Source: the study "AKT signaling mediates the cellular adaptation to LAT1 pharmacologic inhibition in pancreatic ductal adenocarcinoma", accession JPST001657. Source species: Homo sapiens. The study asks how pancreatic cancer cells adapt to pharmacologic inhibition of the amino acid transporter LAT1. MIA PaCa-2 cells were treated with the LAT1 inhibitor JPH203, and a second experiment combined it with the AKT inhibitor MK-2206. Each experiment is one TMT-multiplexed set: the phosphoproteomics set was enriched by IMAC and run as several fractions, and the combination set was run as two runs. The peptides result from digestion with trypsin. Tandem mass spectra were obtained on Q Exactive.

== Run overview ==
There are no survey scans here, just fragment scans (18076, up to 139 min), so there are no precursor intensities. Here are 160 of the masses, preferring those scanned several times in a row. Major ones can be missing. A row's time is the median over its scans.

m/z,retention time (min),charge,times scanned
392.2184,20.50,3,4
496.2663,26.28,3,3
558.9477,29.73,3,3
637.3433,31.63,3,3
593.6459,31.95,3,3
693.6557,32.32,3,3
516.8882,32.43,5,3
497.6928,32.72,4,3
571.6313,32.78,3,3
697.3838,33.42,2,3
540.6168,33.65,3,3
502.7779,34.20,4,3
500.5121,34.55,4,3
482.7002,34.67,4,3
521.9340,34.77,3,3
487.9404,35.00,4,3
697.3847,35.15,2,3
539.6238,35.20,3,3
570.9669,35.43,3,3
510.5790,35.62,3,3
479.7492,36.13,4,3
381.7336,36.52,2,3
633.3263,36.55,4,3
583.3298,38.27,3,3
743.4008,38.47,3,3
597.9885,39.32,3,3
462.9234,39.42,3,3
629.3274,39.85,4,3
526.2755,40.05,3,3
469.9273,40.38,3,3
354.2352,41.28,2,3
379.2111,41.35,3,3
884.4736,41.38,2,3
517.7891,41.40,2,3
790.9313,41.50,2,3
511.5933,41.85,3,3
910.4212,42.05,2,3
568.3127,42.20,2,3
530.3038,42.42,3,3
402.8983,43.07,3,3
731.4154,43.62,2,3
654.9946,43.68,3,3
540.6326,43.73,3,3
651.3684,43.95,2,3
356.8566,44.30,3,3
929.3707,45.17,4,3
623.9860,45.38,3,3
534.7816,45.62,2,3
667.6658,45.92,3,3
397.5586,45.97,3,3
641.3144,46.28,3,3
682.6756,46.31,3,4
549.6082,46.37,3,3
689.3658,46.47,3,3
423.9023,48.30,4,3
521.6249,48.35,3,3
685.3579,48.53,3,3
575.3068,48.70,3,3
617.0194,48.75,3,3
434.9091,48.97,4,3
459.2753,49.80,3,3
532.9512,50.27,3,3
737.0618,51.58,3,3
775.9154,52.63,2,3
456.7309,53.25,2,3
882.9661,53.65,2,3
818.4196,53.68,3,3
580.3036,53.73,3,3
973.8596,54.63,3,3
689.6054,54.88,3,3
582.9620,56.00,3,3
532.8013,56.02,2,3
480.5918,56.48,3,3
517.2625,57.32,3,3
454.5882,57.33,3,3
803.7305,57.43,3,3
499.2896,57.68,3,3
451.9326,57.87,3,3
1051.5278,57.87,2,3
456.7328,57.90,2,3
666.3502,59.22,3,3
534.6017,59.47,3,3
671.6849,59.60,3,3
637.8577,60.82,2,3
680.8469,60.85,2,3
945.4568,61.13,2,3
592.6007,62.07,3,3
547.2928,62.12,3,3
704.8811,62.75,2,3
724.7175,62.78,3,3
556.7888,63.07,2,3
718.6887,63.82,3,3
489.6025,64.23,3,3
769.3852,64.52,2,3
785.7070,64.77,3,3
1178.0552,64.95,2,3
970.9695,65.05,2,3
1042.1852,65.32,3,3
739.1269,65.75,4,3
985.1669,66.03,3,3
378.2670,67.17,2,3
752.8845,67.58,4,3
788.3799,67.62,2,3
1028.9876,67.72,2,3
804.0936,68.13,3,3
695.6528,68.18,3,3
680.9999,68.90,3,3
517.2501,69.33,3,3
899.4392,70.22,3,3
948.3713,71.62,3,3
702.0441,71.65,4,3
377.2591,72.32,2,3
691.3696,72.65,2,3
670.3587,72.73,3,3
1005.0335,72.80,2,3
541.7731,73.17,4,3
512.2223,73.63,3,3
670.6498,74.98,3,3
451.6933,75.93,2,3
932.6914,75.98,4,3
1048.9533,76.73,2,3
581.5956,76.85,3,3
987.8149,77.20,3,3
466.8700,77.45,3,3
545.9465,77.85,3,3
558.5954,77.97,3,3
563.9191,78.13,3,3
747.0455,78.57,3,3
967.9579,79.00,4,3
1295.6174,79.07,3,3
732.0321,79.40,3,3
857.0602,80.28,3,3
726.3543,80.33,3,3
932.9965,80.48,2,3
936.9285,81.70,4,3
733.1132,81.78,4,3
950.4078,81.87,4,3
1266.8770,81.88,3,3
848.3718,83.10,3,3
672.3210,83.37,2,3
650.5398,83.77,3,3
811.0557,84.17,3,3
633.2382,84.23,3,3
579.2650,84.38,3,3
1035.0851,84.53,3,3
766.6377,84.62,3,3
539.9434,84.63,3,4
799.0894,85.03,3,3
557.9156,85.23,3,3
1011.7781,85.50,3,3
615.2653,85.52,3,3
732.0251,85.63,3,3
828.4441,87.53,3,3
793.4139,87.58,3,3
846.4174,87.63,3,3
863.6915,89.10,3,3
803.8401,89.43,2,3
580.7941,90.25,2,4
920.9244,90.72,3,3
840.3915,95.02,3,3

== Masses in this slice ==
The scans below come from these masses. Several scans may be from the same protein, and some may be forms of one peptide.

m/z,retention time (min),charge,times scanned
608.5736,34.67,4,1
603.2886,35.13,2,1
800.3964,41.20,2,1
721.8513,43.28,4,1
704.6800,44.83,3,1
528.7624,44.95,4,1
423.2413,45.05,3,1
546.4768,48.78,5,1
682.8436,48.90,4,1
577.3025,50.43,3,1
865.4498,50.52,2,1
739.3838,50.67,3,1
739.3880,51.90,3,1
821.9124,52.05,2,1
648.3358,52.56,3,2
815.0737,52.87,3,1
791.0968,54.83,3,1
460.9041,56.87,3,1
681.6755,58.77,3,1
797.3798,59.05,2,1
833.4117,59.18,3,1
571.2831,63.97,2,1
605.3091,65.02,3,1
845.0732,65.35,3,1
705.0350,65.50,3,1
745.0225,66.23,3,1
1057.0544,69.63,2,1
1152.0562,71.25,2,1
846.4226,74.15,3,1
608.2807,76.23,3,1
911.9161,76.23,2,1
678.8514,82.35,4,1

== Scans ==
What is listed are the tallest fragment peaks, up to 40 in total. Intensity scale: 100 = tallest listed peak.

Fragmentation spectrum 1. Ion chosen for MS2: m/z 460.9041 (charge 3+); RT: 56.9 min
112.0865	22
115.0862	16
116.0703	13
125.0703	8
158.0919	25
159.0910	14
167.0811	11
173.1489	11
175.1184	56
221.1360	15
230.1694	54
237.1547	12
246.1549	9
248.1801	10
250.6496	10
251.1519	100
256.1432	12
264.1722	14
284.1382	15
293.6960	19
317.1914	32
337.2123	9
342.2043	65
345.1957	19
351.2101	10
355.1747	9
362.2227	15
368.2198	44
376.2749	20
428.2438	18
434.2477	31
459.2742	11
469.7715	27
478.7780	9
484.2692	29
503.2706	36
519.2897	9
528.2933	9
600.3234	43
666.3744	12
Annotation:
* 112.0865 = Imm-R-NH3
* 158.0919 = y1-NH3
* 159.0910 = Imm-W
* 175.1184 = y1
* 230.1694 = cleaved tag
* 246.1549 = y2
* 251.1519 = b2 2+
* 256.1432 = internal PW-CO
* 284.1382 = internal PW
* 317.1914 = y3
* 342.2043 = b4-H3PO4 2+
* 345.1957 = b1
* 355.1747 = internal PWA
* 428.2438 = p-H3PO4 3+
* 469.7715 = y8-H3PO4 2+
* 484.2692 = b2-NH3
* 503.2706 = y4
* 519.2897 = b7-H3PO4 2+
* 600.3234 = y5
Candidate: (+229.16)-DRLS(+79.97)PWAAR, firm

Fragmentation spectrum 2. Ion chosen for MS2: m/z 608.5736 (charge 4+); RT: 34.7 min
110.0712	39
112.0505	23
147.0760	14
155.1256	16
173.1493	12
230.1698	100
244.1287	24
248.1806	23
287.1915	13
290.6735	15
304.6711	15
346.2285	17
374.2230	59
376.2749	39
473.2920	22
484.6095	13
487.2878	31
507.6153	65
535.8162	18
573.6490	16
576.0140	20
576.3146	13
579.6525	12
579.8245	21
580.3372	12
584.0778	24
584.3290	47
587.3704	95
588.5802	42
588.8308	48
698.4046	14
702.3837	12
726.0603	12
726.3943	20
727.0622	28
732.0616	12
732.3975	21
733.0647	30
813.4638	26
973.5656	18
Annotation:
* 110.0712 = Imm-H
* 230.1698 = cleaved tag
* 287.1915 = b1
* 304.6711 = b4 2+
* 346.2285 = a2
* 374.2230 = b2
* 376.2749 = y1
* 473.2920 = y2-NH3
* 484.6095 = b10 3+
* 584.0778 = p-H3PO4 4+
* 584.3290 = p-H3PO4 4+ M+1
* 587.3704 = y3
* 698.4046 = y4-H2O
* 813.4638 = y5
Candidate: (+229.16)-GSPHSEGGK(+229.16)RS(+79.97)PEPNK(+229.16), fair; (+229.16)-GSPHS(+79.97)EGGK(+229.16)RSPEPNK(+229.16), speculative
The doubt is over which residue is modified.

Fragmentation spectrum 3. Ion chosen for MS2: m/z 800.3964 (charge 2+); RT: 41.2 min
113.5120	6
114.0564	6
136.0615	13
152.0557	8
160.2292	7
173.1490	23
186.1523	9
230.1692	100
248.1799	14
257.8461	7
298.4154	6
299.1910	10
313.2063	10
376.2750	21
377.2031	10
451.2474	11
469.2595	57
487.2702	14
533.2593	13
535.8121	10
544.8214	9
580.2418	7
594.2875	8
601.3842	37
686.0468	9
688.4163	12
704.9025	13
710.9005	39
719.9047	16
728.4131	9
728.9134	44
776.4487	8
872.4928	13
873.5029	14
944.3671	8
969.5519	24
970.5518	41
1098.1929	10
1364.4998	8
Annotation:
* 230.1692 = cleaved tag
* 376.2750 = y1
* 377.2031 = b1
* 533.2593 = b3-H3PO4
* 601.3842 = y3
* 688.4163 = y4
* 872.4928 = y6
* 873.5029 = y6 M+1
* 969.5519 = y7
Candidate: (+229.16)-M(+15.99)SS(+79.97)PPSSPQK(+229.16), good; (+229.16)-M(+15.99)S(+79.97)SPPSSPQK(+229.16), speculative
The doubt is over which residue is modified.

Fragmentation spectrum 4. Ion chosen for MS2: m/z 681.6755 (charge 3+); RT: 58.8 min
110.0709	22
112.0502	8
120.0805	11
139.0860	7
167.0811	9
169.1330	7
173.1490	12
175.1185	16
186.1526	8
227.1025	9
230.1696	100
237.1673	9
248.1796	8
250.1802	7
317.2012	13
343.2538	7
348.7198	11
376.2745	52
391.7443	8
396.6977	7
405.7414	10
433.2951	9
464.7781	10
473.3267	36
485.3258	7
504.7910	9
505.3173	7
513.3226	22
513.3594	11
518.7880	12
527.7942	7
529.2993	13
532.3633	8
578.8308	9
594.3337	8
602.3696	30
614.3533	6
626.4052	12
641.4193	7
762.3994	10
Annotation:
* 120.0805 = Imm-F
* 230.1696 = cleaved tag
* 250.1802 = b2 2+
* 343.2538 = b1
* 348.7198 = b4-H3PO4 2+
* 376.2745 = y1
* 405.7414 = b5-H3PO4 2+
* 505.3173 = y2
* 518.7880 = b7-H3PO4 2+
* 602.3696 = y3
* 762.3994 = y4
Candidate: (+229.16)-LRQS(+79.97)NPEFC(+57.02)PEK(+229.16), firm

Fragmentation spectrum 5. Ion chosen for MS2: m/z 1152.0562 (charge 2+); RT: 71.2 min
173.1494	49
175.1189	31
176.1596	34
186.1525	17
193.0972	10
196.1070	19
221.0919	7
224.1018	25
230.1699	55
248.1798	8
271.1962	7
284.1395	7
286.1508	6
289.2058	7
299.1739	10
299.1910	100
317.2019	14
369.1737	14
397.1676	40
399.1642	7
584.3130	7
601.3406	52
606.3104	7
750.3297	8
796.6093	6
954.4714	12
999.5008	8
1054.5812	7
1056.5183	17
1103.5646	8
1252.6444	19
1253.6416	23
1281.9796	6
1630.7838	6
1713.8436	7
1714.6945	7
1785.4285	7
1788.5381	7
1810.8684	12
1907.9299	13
Annotation:
* 175.1189 = y1
* 230.1699 = cleaved tag
* 286.1508 = y2-NH3
* 369.1737 = a1
* 397.1676 = b1
* 399.1642 = internal PWD
* 584.3130 = y5-NH3
* 601.3406 = y5
* 999.5008 = y8
* 1056.5183 = y9
* 1252.6444 = y11
* 1253.6416 = y11 M+1
Candidate: (+229.16)-S(+79.97)PPGSGASTPVGPWDQAVQR, fair; (+229.16)-SPPGS(+79.97)GASTPVGPWDQAVQR, speculative
The doubt is over which residue is modified.

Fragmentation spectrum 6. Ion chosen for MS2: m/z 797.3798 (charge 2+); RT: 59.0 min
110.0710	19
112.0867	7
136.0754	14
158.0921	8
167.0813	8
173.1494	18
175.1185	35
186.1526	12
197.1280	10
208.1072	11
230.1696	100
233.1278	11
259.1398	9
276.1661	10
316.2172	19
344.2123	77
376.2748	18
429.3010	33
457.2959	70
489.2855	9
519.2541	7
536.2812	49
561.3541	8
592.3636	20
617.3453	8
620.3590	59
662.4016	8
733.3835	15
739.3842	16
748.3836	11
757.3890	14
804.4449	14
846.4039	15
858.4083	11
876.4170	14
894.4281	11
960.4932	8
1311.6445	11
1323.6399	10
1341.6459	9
Annotation:
* 112.0867 = Imm-R-NH3
* 136.0754 = Imm-Y
* 158.0921 = y1-NH3
* 175.1185 = y1
* 230.1696 = cleaved tag
* 259.1398 = y2-NH3
* 276.1661 = y2
* 316.2172 = a1
* 344.2123 = b1
* 429.3010 = a2
* 457.2959 = b2
* 519.2541 = y4-NH3
* 536.2812 = y4
* 592.3636 = a3
* 620.3590 = b3
* 748.3836 = p-H3PO4 2+
* 804.4449 = b5
* 876.4170 = y8-H3PO4
* 960.4932 = b7-H3PO4
Candidate: (+229.16)-NLYPSSS(+79.97)PYTR, good; (+229.16)-NLYPSS(+79.97)SPYTR, speculative
The doubt is over which residue is modified.

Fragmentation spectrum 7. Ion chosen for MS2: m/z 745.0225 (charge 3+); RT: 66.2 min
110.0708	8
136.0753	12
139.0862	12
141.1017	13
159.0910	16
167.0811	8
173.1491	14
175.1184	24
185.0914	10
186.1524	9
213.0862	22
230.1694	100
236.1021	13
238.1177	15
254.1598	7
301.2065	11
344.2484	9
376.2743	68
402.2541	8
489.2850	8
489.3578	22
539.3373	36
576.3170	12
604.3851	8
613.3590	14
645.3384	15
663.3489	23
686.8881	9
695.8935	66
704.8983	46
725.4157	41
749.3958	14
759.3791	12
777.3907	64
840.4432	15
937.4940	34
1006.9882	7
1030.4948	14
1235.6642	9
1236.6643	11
Annotation:
* 136.0753 = Imm-Y
* 159.0910 = Imm-W
* 167.0811 = internal PS-H2O
* 185.0914 = internal PS
* 213.0862 = internal PD
* 230.1694 = cleaved tag
* 301.2065 = b1
* 376.2743 = y1
* 402.2541 = b2
* 489.2850 = b3
* 539.3373 = y2
* 576.3170 = b4
* 645.3384 = b5-H2O
* 663.3489 = b5
* 725.4157 = y3
* 749.3958 = a6
* 759.3791 = b6-H2O
* 777.3907 = b6
* 840.4432 = y4
* 937.4940 = y5
* 1030.4948 = b9-H3PO4
Candidate: (+229.16)-ATSSSNPSS(+79.97)PAPDWYK(+229.16), fair; (+229.16)-ATSSSNPS(+79.97)SPAPDWYK(+229.16), speculative
The doubt is over which residue is modified.

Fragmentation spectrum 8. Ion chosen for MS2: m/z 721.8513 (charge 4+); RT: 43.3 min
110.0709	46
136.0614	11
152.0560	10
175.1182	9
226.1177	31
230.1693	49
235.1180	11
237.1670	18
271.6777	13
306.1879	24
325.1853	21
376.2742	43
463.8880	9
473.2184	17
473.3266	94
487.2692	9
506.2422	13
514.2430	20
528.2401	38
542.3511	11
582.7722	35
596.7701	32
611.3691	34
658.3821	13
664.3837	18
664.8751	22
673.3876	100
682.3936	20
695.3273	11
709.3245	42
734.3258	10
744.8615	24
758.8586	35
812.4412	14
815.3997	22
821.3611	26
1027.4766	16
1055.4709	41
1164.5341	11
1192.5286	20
Annotation:
* 110.0709 = Imm-H
* 226.1177 = internal PQ
* 230.1693 = cleaved tag
* 235.1180 = internal PH
* 237.1670 = y2 2+
* 271.6777 = y3-H3PO4 2+
* 325.1853 = internal PQV
* 376.2742 = y1
* 473.2184 = b10 3+
* 473.3266 = y2
* 487.2692 = b2
* 506.2422 = b11 3+
* 528.2401 = b7 2+
* 542.3511 = y3-H3PO4
* 596.7701 = b8 2+
* 709.3245 = b10 2+
* 734.3258 = b4
* 758.8586 = b11 2+
* 815.3997 = b12 2+
* 821.3611 = b5
* 1027.4766 = a7
* 1055.4709 = b7
* 1164.5341 = a8
* 1192.5286 = b8
Candidate: (+229.16)-QESC(+57.02)SPHHPQVLAQQGSGSS(+79.97)PK(+229.16), firm

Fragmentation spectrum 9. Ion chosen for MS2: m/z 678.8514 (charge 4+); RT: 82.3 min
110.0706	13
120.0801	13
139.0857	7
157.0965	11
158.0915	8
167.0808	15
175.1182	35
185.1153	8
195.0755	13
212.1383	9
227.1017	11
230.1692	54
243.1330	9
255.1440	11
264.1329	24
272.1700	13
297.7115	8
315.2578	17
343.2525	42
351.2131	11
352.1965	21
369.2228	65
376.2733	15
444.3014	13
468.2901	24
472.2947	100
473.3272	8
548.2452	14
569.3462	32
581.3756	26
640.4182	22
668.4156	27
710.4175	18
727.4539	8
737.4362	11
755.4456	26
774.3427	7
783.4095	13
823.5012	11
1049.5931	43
Annotation:
* 110.0706 = Imm-H
* 158.0915 = y1-NH3
* 175.1182 = y1
* 185.1153 = y3 2+
* 227.1017 = internal EP
* 230.1692 = cleaved tag
* 243.1330 = internal EL
* 255.1440 = y2-NH3
* 272.1700 = y2
* 315.2578 = a1
* 343.2525 = b1
* 351.2131 = y3-H2O
* 352.1965 = y3-NH3
* 369.2228 = y3
* 444.3014 = a2
* 468.2901 = y4
* 472.2947 = b2
* 548.2452 = internal PPHTD
* 569.3462 = b3
* 581.3756 = y5
* 640.4182 = a4
* 668.4156 = b4
* 710.4175 = y6
* 727.4539 = a5
* 737.4362 = b5-H2O
* 755.4456 = b5
* 783.4095 = b13-H3PO4 2+
* 823.5012 = y7
* 1049.5931 = y9
Candidate: (+229.16)-LEPVSPPS(+79.97)PPHTDPELELVPPR, fair; (+229.16)-LEPVSPPSPPHT(+79.97)DPELELVPPR, speculative
The doubt is over which residue is modified.

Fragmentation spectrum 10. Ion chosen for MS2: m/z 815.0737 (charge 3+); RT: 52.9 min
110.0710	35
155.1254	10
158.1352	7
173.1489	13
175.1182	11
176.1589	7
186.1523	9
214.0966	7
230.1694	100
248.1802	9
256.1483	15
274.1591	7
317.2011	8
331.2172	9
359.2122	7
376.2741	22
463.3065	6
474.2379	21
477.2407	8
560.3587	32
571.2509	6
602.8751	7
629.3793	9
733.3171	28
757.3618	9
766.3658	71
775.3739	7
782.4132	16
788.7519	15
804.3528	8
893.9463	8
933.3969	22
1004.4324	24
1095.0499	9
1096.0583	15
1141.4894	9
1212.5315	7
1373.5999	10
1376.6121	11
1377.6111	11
Annotation:
* 110.0710 = Imm-H
* 230.1694 = cleaved tag
* 331.2172 = a1
* 359.2122 = b1
* 376.2741 = y1
* 463.3065 = y2
* 474.2379 = b2
* 560.3587 = y3
* 571.2509 = b9 2+
* 602.8751 = y7-H3PO4 2+
* 629.3793 = y4-H3PO4
* 733.3171 = b5
* 782.4132 = p-H3PO4 3+
* 804.3528 = b6
* 933.3969 = b7
* 1004.4324 = b8
* 1141.4894 = b9
* 1212.5315 = b10
Candidate: (+229.16)-EDSGDAEAHAFK(+229.16)S(+79.97)PSK(+229.16), firm

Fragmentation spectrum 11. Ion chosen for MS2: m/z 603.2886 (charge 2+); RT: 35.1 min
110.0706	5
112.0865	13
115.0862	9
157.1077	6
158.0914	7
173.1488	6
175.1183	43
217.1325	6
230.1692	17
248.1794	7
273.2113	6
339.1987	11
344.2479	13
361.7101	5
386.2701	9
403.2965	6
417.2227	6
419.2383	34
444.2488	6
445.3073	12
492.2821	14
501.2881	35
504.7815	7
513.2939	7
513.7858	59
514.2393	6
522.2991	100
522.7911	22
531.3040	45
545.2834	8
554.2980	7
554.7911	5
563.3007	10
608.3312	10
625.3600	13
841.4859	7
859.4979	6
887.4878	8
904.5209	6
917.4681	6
Annotation:
* 112.0865 = Imm-R-NH3
* 157.1077 = y1-H2O
* 158.0914 = y1-NH3
* 175.1183 = y1
* 230.1692 = cleaved tag
* 386.2701 = b1
* 419.2383 = y3
* 445.3073 = a2
* 554.2980 = p-H3PO4 2+
Candidate: (+229.16)-RSM(+15.99)S(+79.97)PFR, fair; (+229.16)-RS(+79.97)M(+15.99)SPFR, speculative
The doubt is over which residue is modified.

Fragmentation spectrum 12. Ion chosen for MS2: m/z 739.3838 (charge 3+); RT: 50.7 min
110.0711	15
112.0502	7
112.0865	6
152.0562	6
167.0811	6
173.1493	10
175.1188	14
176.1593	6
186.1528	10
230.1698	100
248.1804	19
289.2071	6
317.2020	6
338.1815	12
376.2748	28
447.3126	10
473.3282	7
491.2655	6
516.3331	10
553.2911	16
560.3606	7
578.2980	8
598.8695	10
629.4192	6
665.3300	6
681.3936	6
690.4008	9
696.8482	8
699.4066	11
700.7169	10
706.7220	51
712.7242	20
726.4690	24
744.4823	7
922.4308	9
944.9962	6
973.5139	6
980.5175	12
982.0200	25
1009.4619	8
Annotation:
* 112.0865 = Imm-R-NH3
* 230.1698 = cleaved tag
* 289.2071 = a1
* 317.2020 = b1
* 376.2748 = y1
* 447.3126 = y2
* 491.2655 = b3
* 516.3331 = y3-H3PO4
* 578.2980 = b4
* 598.8695 = y9-H3PO4 2+
* 629.4192 = y4-H3PO4
* 665.3300 = b5
* 696.8482 = b11 2+
* 706.7220 = p-H3PO4 3+
* 726.4690 = y5-H3PO4
* 922.4308 = b7
* 1009.4619 = b8
Candidate: (+229.16)-SSSSSQESLNRPLS(+79.97)AK(+229.16), firm

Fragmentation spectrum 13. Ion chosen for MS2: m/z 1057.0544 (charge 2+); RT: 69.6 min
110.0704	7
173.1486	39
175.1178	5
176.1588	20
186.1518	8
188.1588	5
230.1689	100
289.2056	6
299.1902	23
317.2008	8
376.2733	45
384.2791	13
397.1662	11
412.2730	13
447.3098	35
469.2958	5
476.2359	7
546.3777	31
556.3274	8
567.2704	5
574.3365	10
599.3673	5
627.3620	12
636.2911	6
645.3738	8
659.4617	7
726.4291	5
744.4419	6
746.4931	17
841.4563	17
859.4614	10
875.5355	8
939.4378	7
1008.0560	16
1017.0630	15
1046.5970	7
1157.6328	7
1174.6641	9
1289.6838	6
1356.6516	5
Annotation:
* 230.1689 = cleaved tag
* 376.2733 = y1
* 397.1662 = b1
* 412.2730 = b2-H3PO4
* 447.3098 = y2
* 469.2958 = b3-H3PO4
* 546.3777 = y3
* 556.3274 = b4-H3PO4
* 567.2704 = b3
* 627.3620 = b5-H3PO4
* 636.2911 = b4-H2O
* 659.4617 = y4
* 726.4291 = b6-H3PO4
* 746.4931 = y5
* 841.4563 = b7-H3PO4
* 875.5355 = y6
* 939.4378 = b7
* 1008.0560 = p-H3PO4 2+
* 1046.5970 = y8
* 1157.6328 = y9-NH3
* 1174.6641 = y9
* 1289.6838 = y10
* 1356.6516 = b12-H3PO4
Candidate: (+229.16)-S(+79.97)IGSAVDQGNESIVAK(+229.16), firm

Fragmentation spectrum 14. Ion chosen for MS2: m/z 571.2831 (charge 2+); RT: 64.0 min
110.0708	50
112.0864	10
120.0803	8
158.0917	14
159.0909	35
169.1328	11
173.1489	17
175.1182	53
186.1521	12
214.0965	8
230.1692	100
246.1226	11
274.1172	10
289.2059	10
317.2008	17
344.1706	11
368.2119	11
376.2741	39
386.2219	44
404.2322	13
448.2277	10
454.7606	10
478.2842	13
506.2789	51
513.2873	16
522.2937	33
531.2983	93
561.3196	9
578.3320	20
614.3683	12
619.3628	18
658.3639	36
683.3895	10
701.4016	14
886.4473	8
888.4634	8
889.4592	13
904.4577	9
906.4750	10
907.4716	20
Annotation:
* 112.0864 = Imm-R-NH3
* 158.0917 = y1-NH3
* 159.0909 = Imm-W
* 175.1182 = y1
* 230.1692 = cleaved tag
* 289.2059 = a1
* 317.2008 = b1
* 344.1706 = y2-NH3
* 386.2219 = b2-H3PO4
* 448.2277 = y3
* 522.2937 = p-H3PO4 2+
* 658.3639 = y5
* 683.3895 = b5-H3PO4
Candidate: (+229.16)-SS(+79.97)PLSWR, firm

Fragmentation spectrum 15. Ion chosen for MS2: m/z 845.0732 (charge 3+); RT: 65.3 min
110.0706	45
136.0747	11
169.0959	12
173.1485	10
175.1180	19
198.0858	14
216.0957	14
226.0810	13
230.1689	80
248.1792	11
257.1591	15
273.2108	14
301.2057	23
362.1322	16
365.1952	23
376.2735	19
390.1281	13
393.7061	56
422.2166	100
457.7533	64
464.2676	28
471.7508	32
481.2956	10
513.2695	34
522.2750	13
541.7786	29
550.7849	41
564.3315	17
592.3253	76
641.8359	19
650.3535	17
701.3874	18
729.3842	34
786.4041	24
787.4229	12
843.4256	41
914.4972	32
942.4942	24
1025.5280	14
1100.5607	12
Annotation:
* 175.1180 = y1
* 230.1689 = cleaved tag
* 390.1281 = y5-H2O 2+
* 729.3842 = b6
* 786.4041 = b7
* 843.4256 = b8
Candidate: (+229.16)-GEGQGAGGWPPGVK(+229.16)T(+79.97)LT(+79.97)M(+15.99)R, tentative

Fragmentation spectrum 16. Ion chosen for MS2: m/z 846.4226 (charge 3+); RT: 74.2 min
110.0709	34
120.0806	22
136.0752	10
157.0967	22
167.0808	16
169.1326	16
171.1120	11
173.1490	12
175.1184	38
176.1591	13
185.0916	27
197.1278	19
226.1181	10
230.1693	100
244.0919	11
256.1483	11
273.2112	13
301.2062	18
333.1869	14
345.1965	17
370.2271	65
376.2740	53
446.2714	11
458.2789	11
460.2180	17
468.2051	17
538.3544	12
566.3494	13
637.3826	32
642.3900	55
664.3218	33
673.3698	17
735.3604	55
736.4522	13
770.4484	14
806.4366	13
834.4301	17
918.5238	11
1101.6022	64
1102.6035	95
Annotation:
* 120.0806 = Imm-F
* 157.0967 = internal VG
* 167.0808 = internal PS-H2O
* 169.1326 = internal PV-CO
* 171.1120 = internal VA
* 175.1184 = y1
* 185.0916 = internal PS
* 197.1278 = internal PV
* 226.1181 = internal QP
* 230.1693 = cleaved tag
* 244.0919 = internal GAD
* 273.2112 = a1
* 301.2062 = b1
* 333.1869 = y3
* 370.2271 = b2-H3PO4
* 446.2714 = y4
* 460.2180 = internal PSFQ
* 468.2051 = b2
* 566.3494 = b4-H3PO4
* 637.3826 = b5-H3PO4
* 642.3900 = y6
* 664.3218 = b4
* 735.3604 = b5
* 736.4522 = b6-H3PO4
* 770.4484 = y7
* 806.4366 = a6
* 834.4301 = b6
* 1101.6022 = y10
Candidate: (+229.16)-AS(+79.97)PVAVGSSGAGADPSFQPVLSAR, good

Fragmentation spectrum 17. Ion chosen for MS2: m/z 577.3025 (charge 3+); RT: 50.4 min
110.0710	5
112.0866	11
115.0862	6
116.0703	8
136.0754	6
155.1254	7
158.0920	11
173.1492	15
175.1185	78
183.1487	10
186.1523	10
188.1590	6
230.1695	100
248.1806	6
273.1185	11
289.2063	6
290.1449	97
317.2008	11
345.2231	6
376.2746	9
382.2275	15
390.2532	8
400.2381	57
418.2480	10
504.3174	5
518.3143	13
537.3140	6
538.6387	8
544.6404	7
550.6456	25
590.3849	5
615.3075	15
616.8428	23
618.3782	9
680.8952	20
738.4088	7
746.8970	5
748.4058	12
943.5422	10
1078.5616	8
Annotation:
* 112.0866 = Imm-R-NH3
* 136.0754 = Imm-Y
* 158.0920 = y1-NH3
* 175.1185 = y1
* 230.1695 = cleaved tag
* 273.1185 = y2-NH3
* 289.2063 = a1
* 290.1449 = y2
* 317.2008 = b1
* 400.2381 = b2-H3PO4
* 544.6404 = p-H3PO4 3+
* 615.3075 = y5
* 616.8428 = y8 2+
* 618.3782 = internal PYK(+229.16)
* 943.5422 = internal PYK(+229.16)PID
Candidate: (+229.16)-ST(+79.97)PYK(+229.16)PIDDR, good; (+229.16)-STPY(+79.97)K(+229.16)PIDDR, speculative
The doubt is over which residue is modified.

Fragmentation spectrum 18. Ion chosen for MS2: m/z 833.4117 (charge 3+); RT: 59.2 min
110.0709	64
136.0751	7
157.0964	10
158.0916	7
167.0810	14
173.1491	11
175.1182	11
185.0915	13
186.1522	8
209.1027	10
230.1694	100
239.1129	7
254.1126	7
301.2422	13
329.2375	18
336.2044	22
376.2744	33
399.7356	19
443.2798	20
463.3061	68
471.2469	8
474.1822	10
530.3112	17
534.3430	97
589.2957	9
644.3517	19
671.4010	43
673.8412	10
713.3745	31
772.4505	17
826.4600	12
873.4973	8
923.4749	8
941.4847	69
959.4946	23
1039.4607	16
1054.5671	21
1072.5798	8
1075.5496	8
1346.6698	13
Annotation:
* 110.0709 = Imm-H
* 157.0964 = internal PS-CO
* 167.0810 = internal PS-H2O
* 185.0915 = internal PS
* 209.1027 = internal HA
* 230.1694 = cleaved tag
* 239.1129 = internal TH
* 301.2422 = a1
* 329.2375 = b1
* 336.2044 = y4 2+
* 376.2744 = y1
* 443.2798 = b2
* 463.3061 = y2
* 474.1822 = internal PSSSD
* 530.3112 = b3
* 534.3430 = y3
* 644.3517 = b4
* 671.4010 = y4
* 673.8412 = y11 2+
* 713.3745 = b5-H3PO4
* 772.4505 = y5
* 826.4600 = b6-H3PO4
* 873.4973 = y6
* 941.4847 = b7-H3PO4
* 1039.4607 = b7
* 1054.5671 = b8-H3PO4
* 1075.5496 = y8
* 1346.6698 = y11
Candidate: (+229.16)-VNSNS(+79.97)LDLPSSSDTTHASK(+229.16), firm

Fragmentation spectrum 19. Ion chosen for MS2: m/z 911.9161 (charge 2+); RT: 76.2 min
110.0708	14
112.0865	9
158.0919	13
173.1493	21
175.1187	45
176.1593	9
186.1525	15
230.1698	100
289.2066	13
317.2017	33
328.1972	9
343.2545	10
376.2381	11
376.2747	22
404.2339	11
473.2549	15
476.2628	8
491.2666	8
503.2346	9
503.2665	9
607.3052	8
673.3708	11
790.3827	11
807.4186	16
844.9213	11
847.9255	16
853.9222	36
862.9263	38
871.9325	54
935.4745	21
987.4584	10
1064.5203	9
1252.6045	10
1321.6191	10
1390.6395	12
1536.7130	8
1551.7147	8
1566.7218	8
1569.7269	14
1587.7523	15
Annotation:
* 112.0865 = Imm-R-NH3
* 158.0919 = y1-NH3
* 175.1187 = y1
* 230.1698 = cleaved tag
* 289.2066 = a1
* 317.2017 = b1
* 328.1972 = y3-NH3
* 376.2381 = a2
* 404.2339 = b2
* 473.2549 = b3-H3PO4
* 476.2628 = y4
* 607.3052 = y5
* 790.3827 = b6-H3PO4
* 807.4186 = y7
* 862.9263 = p-H3PO4 2+
* 935.4745 = y8
* 1064.5203 = y9
* 1252.6045 = y11
* 1321.6191 = y12-H3PO4
Candidate: (+229.16)-SSS(+79.97)STEQSLMMGLR, tentative; (+229.16)-SSSS(+79.97)TEQSLMMGLR, speculative; (+229.16)-SSSST(+79.97)EQSLMMGLR, speculative
The doubt is over which residue is modified.

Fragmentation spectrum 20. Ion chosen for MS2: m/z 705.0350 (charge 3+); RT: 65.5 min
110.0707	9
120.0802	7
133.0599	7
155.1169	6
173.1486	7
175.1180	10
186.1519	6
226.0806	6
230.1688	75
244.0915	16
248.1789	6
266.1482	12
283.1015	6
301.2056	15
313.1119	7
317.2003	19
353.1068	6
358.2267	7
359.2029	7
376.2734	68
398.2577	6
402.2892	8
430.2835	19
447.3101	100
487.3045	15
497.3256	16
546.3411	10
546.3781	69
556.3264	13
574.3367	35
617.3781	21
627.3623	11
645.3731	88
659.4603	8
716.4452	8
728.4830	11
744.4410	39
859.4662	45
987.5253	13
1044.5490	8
Same neutral mass as scan 13, in a different charge state, but 4 min earlier. A modification may sit on another residue here, which would move the fragments between the two sites. Recurring here: that scan's y1, y2, y3 and y4.
Annotation:
* 230.1688 = cleaved tag
* 244.0915 = internal DQ
* 317.2003 = b1
* 376.2734 = y1
* 402.2892 = a2
* 430.2835 = b2
* 447.3101 = y2
* 487.3045 = b3
* 546.3411 = a4
* 546.3781 = y3
* 556.3264 = b4-H2O
* 574.3367 = b4
* 617.3781 = a5
* 627.3623 = b5-H2O
* 645.3731 = b5
* 659.4603 = y4
* 716.4452 = a6
* 728.4830 = y5-H3PO4
* 744.4410 = b6
* 859.4662 = b7
* 987.5253 = b8
* 1044.5490 = b9
Candidate: (+229.16)-SIGSAVDQGNES(+79.97)IVAK(+229.16), firm

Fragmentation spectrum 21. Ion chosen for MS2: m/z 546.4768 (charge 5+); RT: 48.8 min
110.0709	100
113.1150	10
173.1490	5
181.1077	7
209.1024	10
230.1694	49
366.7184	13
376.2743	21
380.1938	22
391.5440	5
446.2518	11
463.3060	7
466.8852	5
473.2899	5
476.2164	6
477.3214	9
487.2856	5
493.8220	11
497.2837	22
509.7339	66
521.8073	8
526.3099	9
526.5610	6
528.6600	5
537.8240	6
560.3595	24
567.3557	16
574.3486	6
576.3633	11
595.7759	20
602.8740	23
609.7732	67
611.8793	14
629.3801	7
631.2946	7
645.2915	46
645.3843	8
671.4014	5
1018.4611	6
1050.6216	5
Compared with scan 10, the neutral mass is about 285.15 Da heavier. The peaks in common include that scan's y1, y2 and y3. Moved by the same mass: scan 10's b5 to 1018.4611 (b7 here).
Annotation:
* 110.0709 = Imm-H
* 181.1077 = internal AH-CO
* 209.1024 = internal AH
* 230.1694 = cleaved tag
* 376.2743 = y1
* 380.1938 = b4 2+
* 463.3060 = y2
* 476.2164 = b11 3+
* 493.8220 = y5-H3PO4 2+
* 509.7339 = b7 2+
* 560.3595 = y3
* 567.3557 = y6-H3PO4 2+
* 602.8740 = y7-H3PO4 2+
* 609.7732 = b9 2+
* 629.3801 = y4-H3PO4
* 645.2915 = b10 2+
* 671.4014 = y8-H3PO4 2+
* 1018.4611 = b7
Candidate: (+229.16)-EREDSGDAEAHAFK(+229.16)S(+79.97)PSK(+229.16), firm

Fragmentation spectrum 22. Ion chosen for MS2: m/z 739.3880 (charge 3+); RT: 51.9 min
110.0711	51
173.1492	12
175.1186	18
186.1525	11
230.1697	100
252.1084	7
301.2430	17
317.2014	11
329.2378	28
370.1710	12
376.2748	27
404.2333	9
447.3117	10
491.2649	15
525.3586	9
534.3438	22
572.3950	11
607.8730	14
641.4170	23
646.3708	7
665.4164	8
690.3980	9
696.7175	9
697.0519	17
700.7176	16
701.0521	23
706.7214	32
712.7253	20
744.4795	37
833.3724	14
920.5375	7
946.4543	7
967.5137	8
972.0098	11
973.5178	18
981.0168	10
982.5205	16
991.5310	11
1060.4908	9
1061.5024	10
Annotation:
* 230.1697 = cleaved tag
* 317.2014 = b1
* 376.2748 = y1
* 404.2333 = b2
* 447.3117 = y2
* 491.2649 = b3
* 534.3438 = y3
* 607.8730 = y9 2+
* 706.7214 = p-H3PO4 3+
* 744.4795 = y5
Candidate: (+229.16)-SSSS(+79.97)SQESLNRPLSAK(+229.16), tentative; (+229.16)-SSSSS(+79.97)QESLNRPLSAK(+229.16), speculative
The doubt is over which residue is modified.

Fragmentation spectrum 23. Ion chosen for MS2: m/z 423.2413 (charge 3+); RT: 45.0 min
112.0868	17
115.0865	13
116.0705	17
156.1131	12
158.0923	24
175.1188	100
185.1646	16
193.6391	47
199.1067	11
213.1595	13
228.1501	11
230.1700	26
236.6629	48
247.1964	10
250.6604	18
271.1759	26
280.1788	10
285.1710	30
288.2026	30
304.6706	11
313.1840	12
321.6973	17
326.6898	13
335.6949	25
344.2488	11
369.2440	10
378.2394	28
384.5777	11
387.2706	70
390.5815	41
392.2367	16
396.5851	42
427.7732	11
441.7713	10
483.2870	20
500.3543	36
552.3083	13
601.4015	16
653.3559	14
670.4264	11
Annotation:
* 112.0868 = Imm-R-NH3
* 158.0923 = y1-NH3
* 175.1188 = y1
* 185.1646 = internal IV-CO
* 193.6391 = b1 2+
* 213.1595 = internal IV
* 230.1700 = cleaved tag
* 250.6604 = b2 2+
* 271.1759 = y2-NH3
* 285.1710 = b3-H3PO4 2+
* 288.2026 = y2
* 335.6949 = b4-H3PO4 2+
* 387.2706 = y3
* 390.5815 = p-H3PO4 3+
* 392.2367 = b5-H3PO4 2+
* 441.7713 = b6-H3PO4 2+
* 483.2870 = b2-NH3
* 500.3543 = y4
* 601.4015 = y5
* 670.4264 = y6-H3PO4
Candidate: (+229.16)-RNS(+79.97)TIVLR, firm

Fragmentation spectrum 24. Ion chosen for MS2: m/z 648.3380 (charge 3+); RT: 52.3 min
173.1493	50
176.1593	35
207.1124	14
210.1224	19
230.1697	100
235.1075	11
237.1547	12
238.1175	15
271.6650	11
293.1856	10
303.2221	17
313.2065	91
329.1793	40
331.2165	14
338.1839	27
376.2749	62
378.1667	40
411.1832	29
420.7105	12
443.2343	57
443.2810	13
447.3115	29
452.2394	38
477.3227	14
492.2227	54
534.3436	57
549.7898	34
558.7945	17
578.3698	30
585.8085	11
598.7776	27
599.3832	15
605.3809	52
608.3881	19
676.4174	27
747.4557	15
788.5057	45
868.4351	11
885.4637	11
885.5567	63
Annotation:
* 230.1697 = cleaved tag
* 237.1547 = b2 2+
* 271.6650 = b3-H3PO4 2+
* 329.1793 = b4-H3PO4 2+
* 376.2749 = y1
* 378.1667 = b4 2+
* 443.2343 = b6-H3PO4 2+
* 447.3115 = y2
* 492.2227 = b6 2+
* 534.3436 = y3
* 549.7898 = b8-H3PO4 2+
* 598.7776 = b8 2+
* 605.3809 = y4
* 676.4174 = y5
* 747.4557 = y6
* 885.4637 = b6-H3PO4
Candidate: (+229.16)-SRS(+79.97)DIDVNAAASAK(+229.16), good; (+229.16)-S(+79.97)RSDIDVNAAASAK(+229.16), speculative
The doubt is over which residue is modified.

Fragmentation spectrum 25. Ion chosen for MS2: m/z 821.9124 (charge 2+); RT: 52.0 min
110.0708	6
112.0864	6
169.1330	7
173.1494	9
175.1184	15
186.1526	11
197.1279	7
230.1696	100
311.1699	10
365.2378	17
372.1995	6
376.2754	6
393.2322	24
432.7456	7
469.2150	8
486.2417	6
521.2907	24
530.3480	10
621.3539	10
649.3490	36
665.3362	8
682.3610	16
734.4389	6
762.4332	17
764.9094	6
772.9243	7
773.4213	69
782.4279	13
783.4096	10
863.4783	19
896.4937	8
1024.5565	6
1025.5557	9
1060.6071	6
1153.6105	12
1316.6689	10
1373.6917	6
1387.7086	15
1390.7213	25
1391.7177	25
Annotation:
* 112.0864 = Imm-R-NH3
* 175.1184 = y1
* 230.1696 = cleaved tag
* 311.1699 = internal PVN
* 365.2378 = a1
* 372.1995 = y3-H3PO4
* 393.2322 = b1
* 486.2417 = y4-H3PO4
* 521.2907 = b2
* 621.3539 = a3
* 649.3490 = b3
* 682.3610 = y6-H3PO4
* 734.4389 = a4
* 762.4332 = b4
* 772.9243 = p-H3PO4 2+
* 783.4096 = y7-H3PO4
* 863.4783 = b5
* 896.4937 = y8-H3PO4
* 1024.5565 = y9-H3PO4
Candidate: (+229.16)-YQQITPVNQS(+79.97)R, firm

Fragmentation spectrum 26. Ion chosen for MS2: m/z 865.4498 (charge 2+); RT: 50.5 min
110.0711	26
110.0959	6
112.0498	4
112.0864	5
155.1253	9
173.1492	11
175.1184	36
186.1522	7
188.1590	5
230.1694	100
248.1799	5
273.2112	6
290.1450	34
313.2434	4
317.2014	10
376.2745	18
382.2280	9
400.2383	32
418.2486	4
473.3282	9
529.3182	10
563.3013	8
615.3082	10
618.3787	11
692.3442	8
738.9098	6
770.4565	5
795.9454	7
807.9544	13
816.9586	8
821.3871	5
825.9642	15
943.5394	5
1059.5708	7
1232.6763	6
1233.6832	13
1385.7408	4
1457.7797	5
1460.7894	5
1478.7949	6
The same neutral mass as scan 17, at another charge and at about the same time. Recurring here: that scan's b1, y1, y2 and y5.
Annotation:
* 112.0864 = Imm-R-NH3
* 175.1184 = y1
* 230.1694 = cleaved tag
* 290.1450 = y2
* 317.2014 = b1
* 400.2383 = b2-H3PO4
* 615.3082 = y5
* 618.3787 = internal PYK(+229.16)
* 943.5394 = internal PYK(+229.16)PID
* 1232.6763 = y8
Candidate: (+229.16)-ST(+79.97)PYK(+229.16)PIDDR, good; (+229.16)-STPY(+79.97)K(+229.16)PIDDR, speculative
The doubt is over which residue is modified.

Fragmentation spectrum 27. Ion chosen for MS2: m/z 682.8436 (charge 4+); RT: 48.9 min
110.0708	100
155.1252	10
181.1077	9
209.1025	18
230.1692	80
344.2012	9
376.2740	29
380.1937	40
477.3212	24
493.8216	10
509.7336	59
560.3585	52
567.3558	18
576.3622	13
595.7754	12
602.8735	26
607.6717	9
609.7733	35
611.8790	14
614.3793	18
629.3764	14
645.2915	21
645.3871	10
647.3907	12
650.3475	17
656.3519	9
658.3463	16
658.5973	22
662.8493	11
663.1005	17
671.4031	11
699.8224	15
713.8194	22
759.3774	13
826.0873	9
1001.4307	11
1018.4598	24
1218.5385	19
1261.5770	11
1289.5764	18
Same neutral mass as scan 21, in a different charge state and at about the same time. The peaks in common include that scan's b4 2+, b7, b7 2+, b9 2+, b10 2+, y1 and y3.
Annotation:
* 110.0708 = Imm-H
* 181.1077 = internal AH-CO
* 209.1025 = internal AH
* 230.1692 = cleaved tag
* 376.2740 = y1
* 380.1937 = b4 2+
* 493.8216 = y5-H3PO4 2+
* 509.7336 = b7 2+
* 560.3585 = y3
* 567.3558 = y6-H3PO4 2+
* 602.8735 = y7-H3PO4 2+
* 609.7733 = b9 2+
* 629.3764 = y4-H3PO4
* 645.2915 = b10 2+
* 658.3463 = p-H3PO4 4+
* 658.5973 = p-H3PO4 4+ M+1
* 671.4031 = y8-H3PO4 2+
* 713.8194 = b11 2+
* 759.3774 = b4
* 1001.4307 = b7-NH3
* 1018.4598 = b7
* 1218.5385 = b9
* 1261.5770 = a10
* 1289.5764 = b10
Candidate: (+229.16)-EREDSGDAEAHAFK(+229.16)S(+79.97)PSK(+229.16), firm

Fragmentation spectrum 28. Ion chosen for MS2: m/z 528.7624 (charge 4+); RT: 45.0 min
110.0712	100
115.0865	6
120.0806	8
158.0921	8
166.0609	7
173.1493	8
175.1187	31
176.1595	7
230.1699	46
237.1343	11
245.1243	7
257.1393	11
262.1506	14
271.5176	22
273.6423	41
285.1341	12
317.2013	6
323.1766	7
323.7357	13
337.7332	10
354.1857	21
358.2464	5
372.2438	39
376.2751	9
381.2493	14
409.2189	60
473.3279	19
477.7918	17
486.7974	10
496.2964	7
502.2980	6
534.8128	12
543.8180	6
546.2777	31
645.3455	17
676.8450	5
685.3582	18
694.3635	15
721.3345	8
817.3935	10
Annotation:
* 110.0712 = Imm-H
* 120.0806 = Imm-F
* 158.0921 = y1-NH3
* 175.1187 = y1
* 230.1699 = cleaved tag
* 237.1343 = internal VH
* 245.1243 = y2-NH3
* 257.1393 = internal HF-CO
* 262.1506 = y2
* 273.6423 = y4 2+
* 285.1341 = internal HF
* 317.2013 = b1
* 323.1766 = y5 2+
* 337.7332 = b2 2+
* 372.2438 = b3-H3PO4 2+
* 409.2189 = y3
* 477.7918 = b5-H3PO4 2+
* 534.8128 = b6-H3PO4 2+
* 546.2777 = y4
* 645.3455 = y5
* 685.3582 = b9-H3PO4 2+
* 817.3935 = y7
Candidate: (+229.16)-SK(+229.16)S(+79.97)PNNEGDVHFSR, firm

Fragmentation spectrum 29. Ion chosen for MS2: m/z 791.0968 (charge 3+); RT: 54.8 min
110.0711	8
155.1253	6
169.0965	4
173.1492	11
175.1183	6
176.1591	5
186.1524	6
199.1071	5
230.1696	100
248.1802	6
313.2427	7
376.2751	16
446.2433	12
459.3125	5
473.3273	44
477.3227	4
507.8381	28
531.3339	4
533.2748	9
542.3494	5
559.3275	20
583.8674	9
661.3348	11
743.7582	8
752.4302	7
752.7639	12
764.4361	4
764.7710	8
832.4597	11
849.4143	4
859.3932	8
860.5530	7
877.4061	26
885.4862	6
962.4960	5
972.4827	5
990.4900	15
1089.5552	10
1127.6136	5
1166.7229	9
Annotation:
* 230.1696 = cleaved tag
* 376.2751 = y1
* 446.2433 = b2
* 459.3125 = y4 2+
* 473.3273 = y2
* 507.8381 = y5 2+
* 533.2748 = b3
* 542.3494 = y6-H3PO4 2+
* 661.3348 = b4
* 849.4143 = a6
* 859.3932 = b6-H2O
* 877.4061 = b6
* 962.4960 = a7
* 972.4827 = b7-H2O
* 990.4900 = b7
* 1089.5552 = b8
Candidate: (+229.16)-SESQESLVTS(+79.97)PSK(+229.16)PK(+229.16), good

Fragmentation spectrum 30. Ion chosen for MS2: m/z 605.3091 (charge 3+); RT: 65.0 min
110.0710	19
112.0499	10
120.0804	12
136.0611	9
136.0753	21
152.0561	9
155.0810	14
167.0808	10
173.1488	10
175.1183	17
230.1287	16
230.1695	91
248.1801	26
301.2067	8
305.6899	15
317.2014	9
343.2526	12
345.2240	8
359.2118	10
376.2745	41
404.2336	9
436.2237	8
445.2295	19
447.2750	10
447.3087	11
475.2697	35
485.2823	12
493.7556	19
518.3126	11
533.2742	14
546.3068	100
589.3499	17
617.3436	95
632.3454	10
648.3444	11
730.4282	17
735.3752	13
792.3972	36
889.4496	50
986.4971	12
Annotation: no assignments
Candidate: unidentified

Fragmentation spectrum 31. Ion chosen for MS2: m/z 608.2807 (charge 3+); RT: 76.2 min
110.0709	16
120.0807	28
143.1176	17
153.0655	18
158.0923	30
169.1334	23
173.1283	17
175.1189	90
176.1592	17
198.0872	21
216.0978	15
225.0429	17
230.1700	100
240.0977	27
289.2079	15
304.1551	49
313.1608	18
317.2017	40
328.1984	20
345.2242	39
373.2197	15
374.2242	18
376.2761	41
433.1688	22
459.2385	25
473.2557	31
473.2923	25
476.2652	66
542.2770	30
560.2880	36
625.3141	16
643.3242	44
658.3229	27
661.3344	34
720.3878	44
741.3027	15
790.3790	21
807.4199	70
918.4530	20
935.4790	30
Annotation:
* 158.0923 = y1-NH3
* 175.1189 = y1
* 198.0872 = internal QS-H2O
* 216.0978 = internal QS
* 230.1700 = cleaved tag
* 289.2079 = a1
* 304.1551 = y5 2+
* 317.2017 = b1
* 328.1984 = y3-NH3
* 345.2242 = y3
* 459.2385 = y4-NH3
* 473.2557 = b3-H3PO4
* 476.2652 = y4
* 560.2880 = b4-H3PO4
* 661.3344 = b5-H3PO4
* 720.3878 = y6
* 741.3027 = b5-H2O
* 790.3790 = b6-H3PO4
* 807.4199 = y7
* 935.4790 = y8
Candidate: (+229.16)-SSS(+79.97)STEQSLMMGLR, tentative; (+229.16)-SS(+79.97)SSTEQSLMMGLR, speculative; (+229.16)-SSSS(+79.97)TEQSLMMGLR, speculative
The doubt is over which residue is modified.

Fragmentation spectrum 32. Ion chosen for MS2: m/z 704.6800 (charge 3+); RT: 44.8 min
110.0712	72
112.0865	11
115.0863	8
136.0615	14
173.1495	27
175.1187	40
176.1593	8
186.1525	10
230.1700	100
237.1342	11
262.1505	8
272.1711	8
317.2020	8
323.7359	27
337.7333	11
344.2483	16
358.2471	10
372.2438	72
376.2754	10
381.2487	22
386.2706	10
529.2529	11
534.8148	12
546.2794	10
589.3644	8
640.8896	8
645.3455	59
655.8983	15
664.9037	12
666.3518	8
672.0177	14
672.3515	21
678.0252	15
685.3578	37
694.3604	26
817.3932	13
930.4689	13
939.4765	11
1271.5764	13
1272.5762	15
Same neutral mass as scan 28, in a different charge state and at about the same time. Shared peaks include scan 28's b1, b2 2+, y1, y2, y4, y5 and y7.
Annotation:
* 110.0712 = Imm-H
* 112.0865 = Imm-R-NH3
* 175.1187 = y1
* 230.1700 = cleaved tag
* 237.1342 = internal VH
* 262.1505 = y2
* 317.2020 = b1
* 337.7333 = b2 2+
* 372.2438 = b3-H3PO4 2+
* 529.2529 = y4-NH3
* 534.8148 = b6-H3PO4 2+
* 546.2794 = y4
* 645.3455 = y5
* 672.0177 = p-H3PO4 3+
* 672.3515 = p-H3PO4 3+ M+1
* 685.3578 = b9-H3PO4 2+
* 817.3932 = y7
* 1271.5764 = y11
* 1272.5762 = y11 M+1
Candidate: (+229.16)-SK(+229.16)S(+79.97)PNNEGDVHFSR, firm

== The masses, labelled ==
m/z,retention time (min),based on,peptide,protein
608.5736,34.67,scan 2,(+229.16)-GSPHSEGGK(+229.16)RS(+79.97)PEPNK(+229.16) (site uncertain),NCOR2
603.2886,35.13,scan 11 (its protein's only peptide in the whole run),(+229.16)-RSM(+15.99)S(+79.97)PFR (site uncertain),PKMYT1 (rests on one peptide)
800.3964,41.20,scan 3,(+229.16)-M(+15.99)SS(+79.97)PPSSPQK(+229.16) (site uncertain),FNDC3A
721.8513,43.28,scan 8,(+229.16)-QESC(+57.02)SPHHPQVLAQQGSGSS(+79.97)PK(+229.16),ZNF687
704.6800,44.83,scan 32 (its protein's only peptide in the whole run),(+229.16)-SK(+229.16)S(+79.97)PNNEGDVHFSR,ZBTB38 (rests on one peptide)
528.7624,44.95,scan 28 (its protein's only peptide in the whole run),(+229.16)-SK(+229.16)S(+79.97)PNNEGDVHFSR,ZBTB38 (rests on one peptide)
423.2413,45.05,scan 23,(+229.16)-RNS(+79.97)TIVLR,NAV1
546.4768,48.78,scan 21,(+229.16)-EREDSGDAEAHAFK(+229.16)S(+79.97)PSK(+229.16),BRD7
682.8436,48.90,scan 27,(+229.16)-EREDSGDAEAHAFK(+229.16)S(+79.97)PSK(+229.16),BRD7
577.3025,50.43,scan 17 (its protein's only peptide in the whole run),(+229.16)-ST(+79.97)PYK(+229.16)PIDDR (site uncertain),AFG2A (rests on one peptide)
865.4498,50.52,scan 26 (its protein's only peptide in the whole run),(+229.16)-ST(+79.97)PYK(+229.16)PIDDR (site uncertain),AFG2A (rests on one peptide)
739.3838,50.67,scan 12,(+229.16)-SSSSSQESLNRPLS(+79.97)AK(+229.16),CLASP1
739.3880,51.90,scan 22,(+229.16)-SSSS(+79.97)SQESLNRPLSAK(+229.16) (site uncertain),CLASP1
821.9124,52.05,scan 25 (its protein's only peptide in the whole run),(+229.16)-YQQITPVNQS(+79.97)R,MAP3K20 (rests on one peptide)
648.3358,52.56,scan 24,(+229.16)-SRS(+79.97)DIDVNAAASAK(+229.16) (site uncertain),CLASP1
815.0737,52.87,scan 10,(+229.16)-EDSGDAEAHAFK(+229.16)S(+79.97)PSK(+229.16),BRD7
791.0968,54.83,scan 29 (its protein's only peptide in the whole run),(+229.16)-SESQESLVTS(+79.97)PSK(+229.16)PK(+229.16),ASXL2 (rests on one peptide)
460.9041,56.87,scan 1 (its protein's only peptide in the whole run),(+229.16)-DRLS(+79.97)PWAAR,CEP128 (rests on one peptide)
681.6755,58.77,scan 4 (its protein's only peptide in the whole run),(+229.16)-LRQS(+79.97)NPEFC(+57.02)PEK(+229.16),TMEM248 (rests on one peptide)
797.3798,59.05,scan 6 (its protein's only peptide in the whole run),(+229.16)-NLYPSSS(+79.97)PYTR (site uncertain),SUGT1 (rests on one peptide)
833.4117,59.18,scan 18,(+229.16)-VNSNS(+79.97)LDLPSSSDTTHASK(+229.16),NAV1
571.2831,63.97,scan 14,(+229.16)-SS(+79.97)PLSWR,NAV1
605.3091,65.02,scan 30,not assigned,-
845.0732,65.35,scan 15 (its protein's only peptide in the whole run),(+229.16)-GEGQGAGGWPPGVK(+229.16)T(+79.97)LT(+79.97)M(+15.99)R (only a guess),"ARHGEF40, if the peptide is right (rests on one peptide)"
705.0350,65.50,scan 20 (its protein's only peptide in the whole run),(+229.16)-SIGSAVDQGNES(+79.97)IVAK(+229.16),RACGAP1 (rests on one peptide)
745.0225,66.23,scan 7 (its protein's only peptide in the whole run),(+229.16)-ATSSSNPSS(+79.97)PAPDWYK(+229.16) (site uncertain),ATRX (rests on one peptide)
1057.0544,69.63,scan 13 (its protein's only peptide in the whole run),(+229.16)-S(+79.97)IGSAVDQGNESIVAK(+229.16),RACGAP1 (rests on one peptide)
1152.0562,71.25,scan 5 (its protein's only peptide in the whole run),(+229.16)-S(+79.97)PPGSGASTPVGPWDQAVQR (site uncertain),SSH3 (rests on one peptide)
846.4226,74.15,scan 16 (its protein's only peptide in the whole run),(+229.16)-AS(+79.97)PVAVGSSGAGADPSFQPVLSAR,AHDC1 (rests on one peptide)
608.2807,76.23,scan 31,(+229.16)-SSS(+79.97)STEQSLMMGLR (site uncertain),ZNF687
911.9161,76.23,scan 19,(+229.16)-SSS(+79.97)STEQSLMMGLR (site uncertain),ZNF687
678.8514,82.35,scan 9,(+229.16)-LEPVSPPS(+79.97)PPHTDPELELVPPR (site uncertain),NCOR2

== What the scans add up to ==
- Scans 2 and 9: 2 peptides of Nuclear receptor corepressor 2 (NCOR2, Q9Y618). These scans cover residues 145-166 and 2193-2208 of its 2514 residues.
- Scans 8, 19 and 31: 2 peptides of Zinc finger protein 687 (ZNF687, Q8N1G0). These scans cover residues 223-244 and 1116-1129 of its 1237 residues.
- Scans 10, 21 and 27: 2 peptides of Bromodomain-containing protein 7 (BRD7, Q9NPI1). These scans cover residues 275-292 of its 651 residues.
- Scans 12, 22 and 24: 2 peptides of CLIP-associating protein 1 (CLASP1, Q7Z460). These scans cover residues 555-570 and 598-611 of its 1538 residues.
- Scans 14, 18 and 23: 3 peptides of Neuron navigator 1 (NAV1, Q8NEY1). These scans cover residues 311-317, 450-457 and 804-822 of its 1877 residues.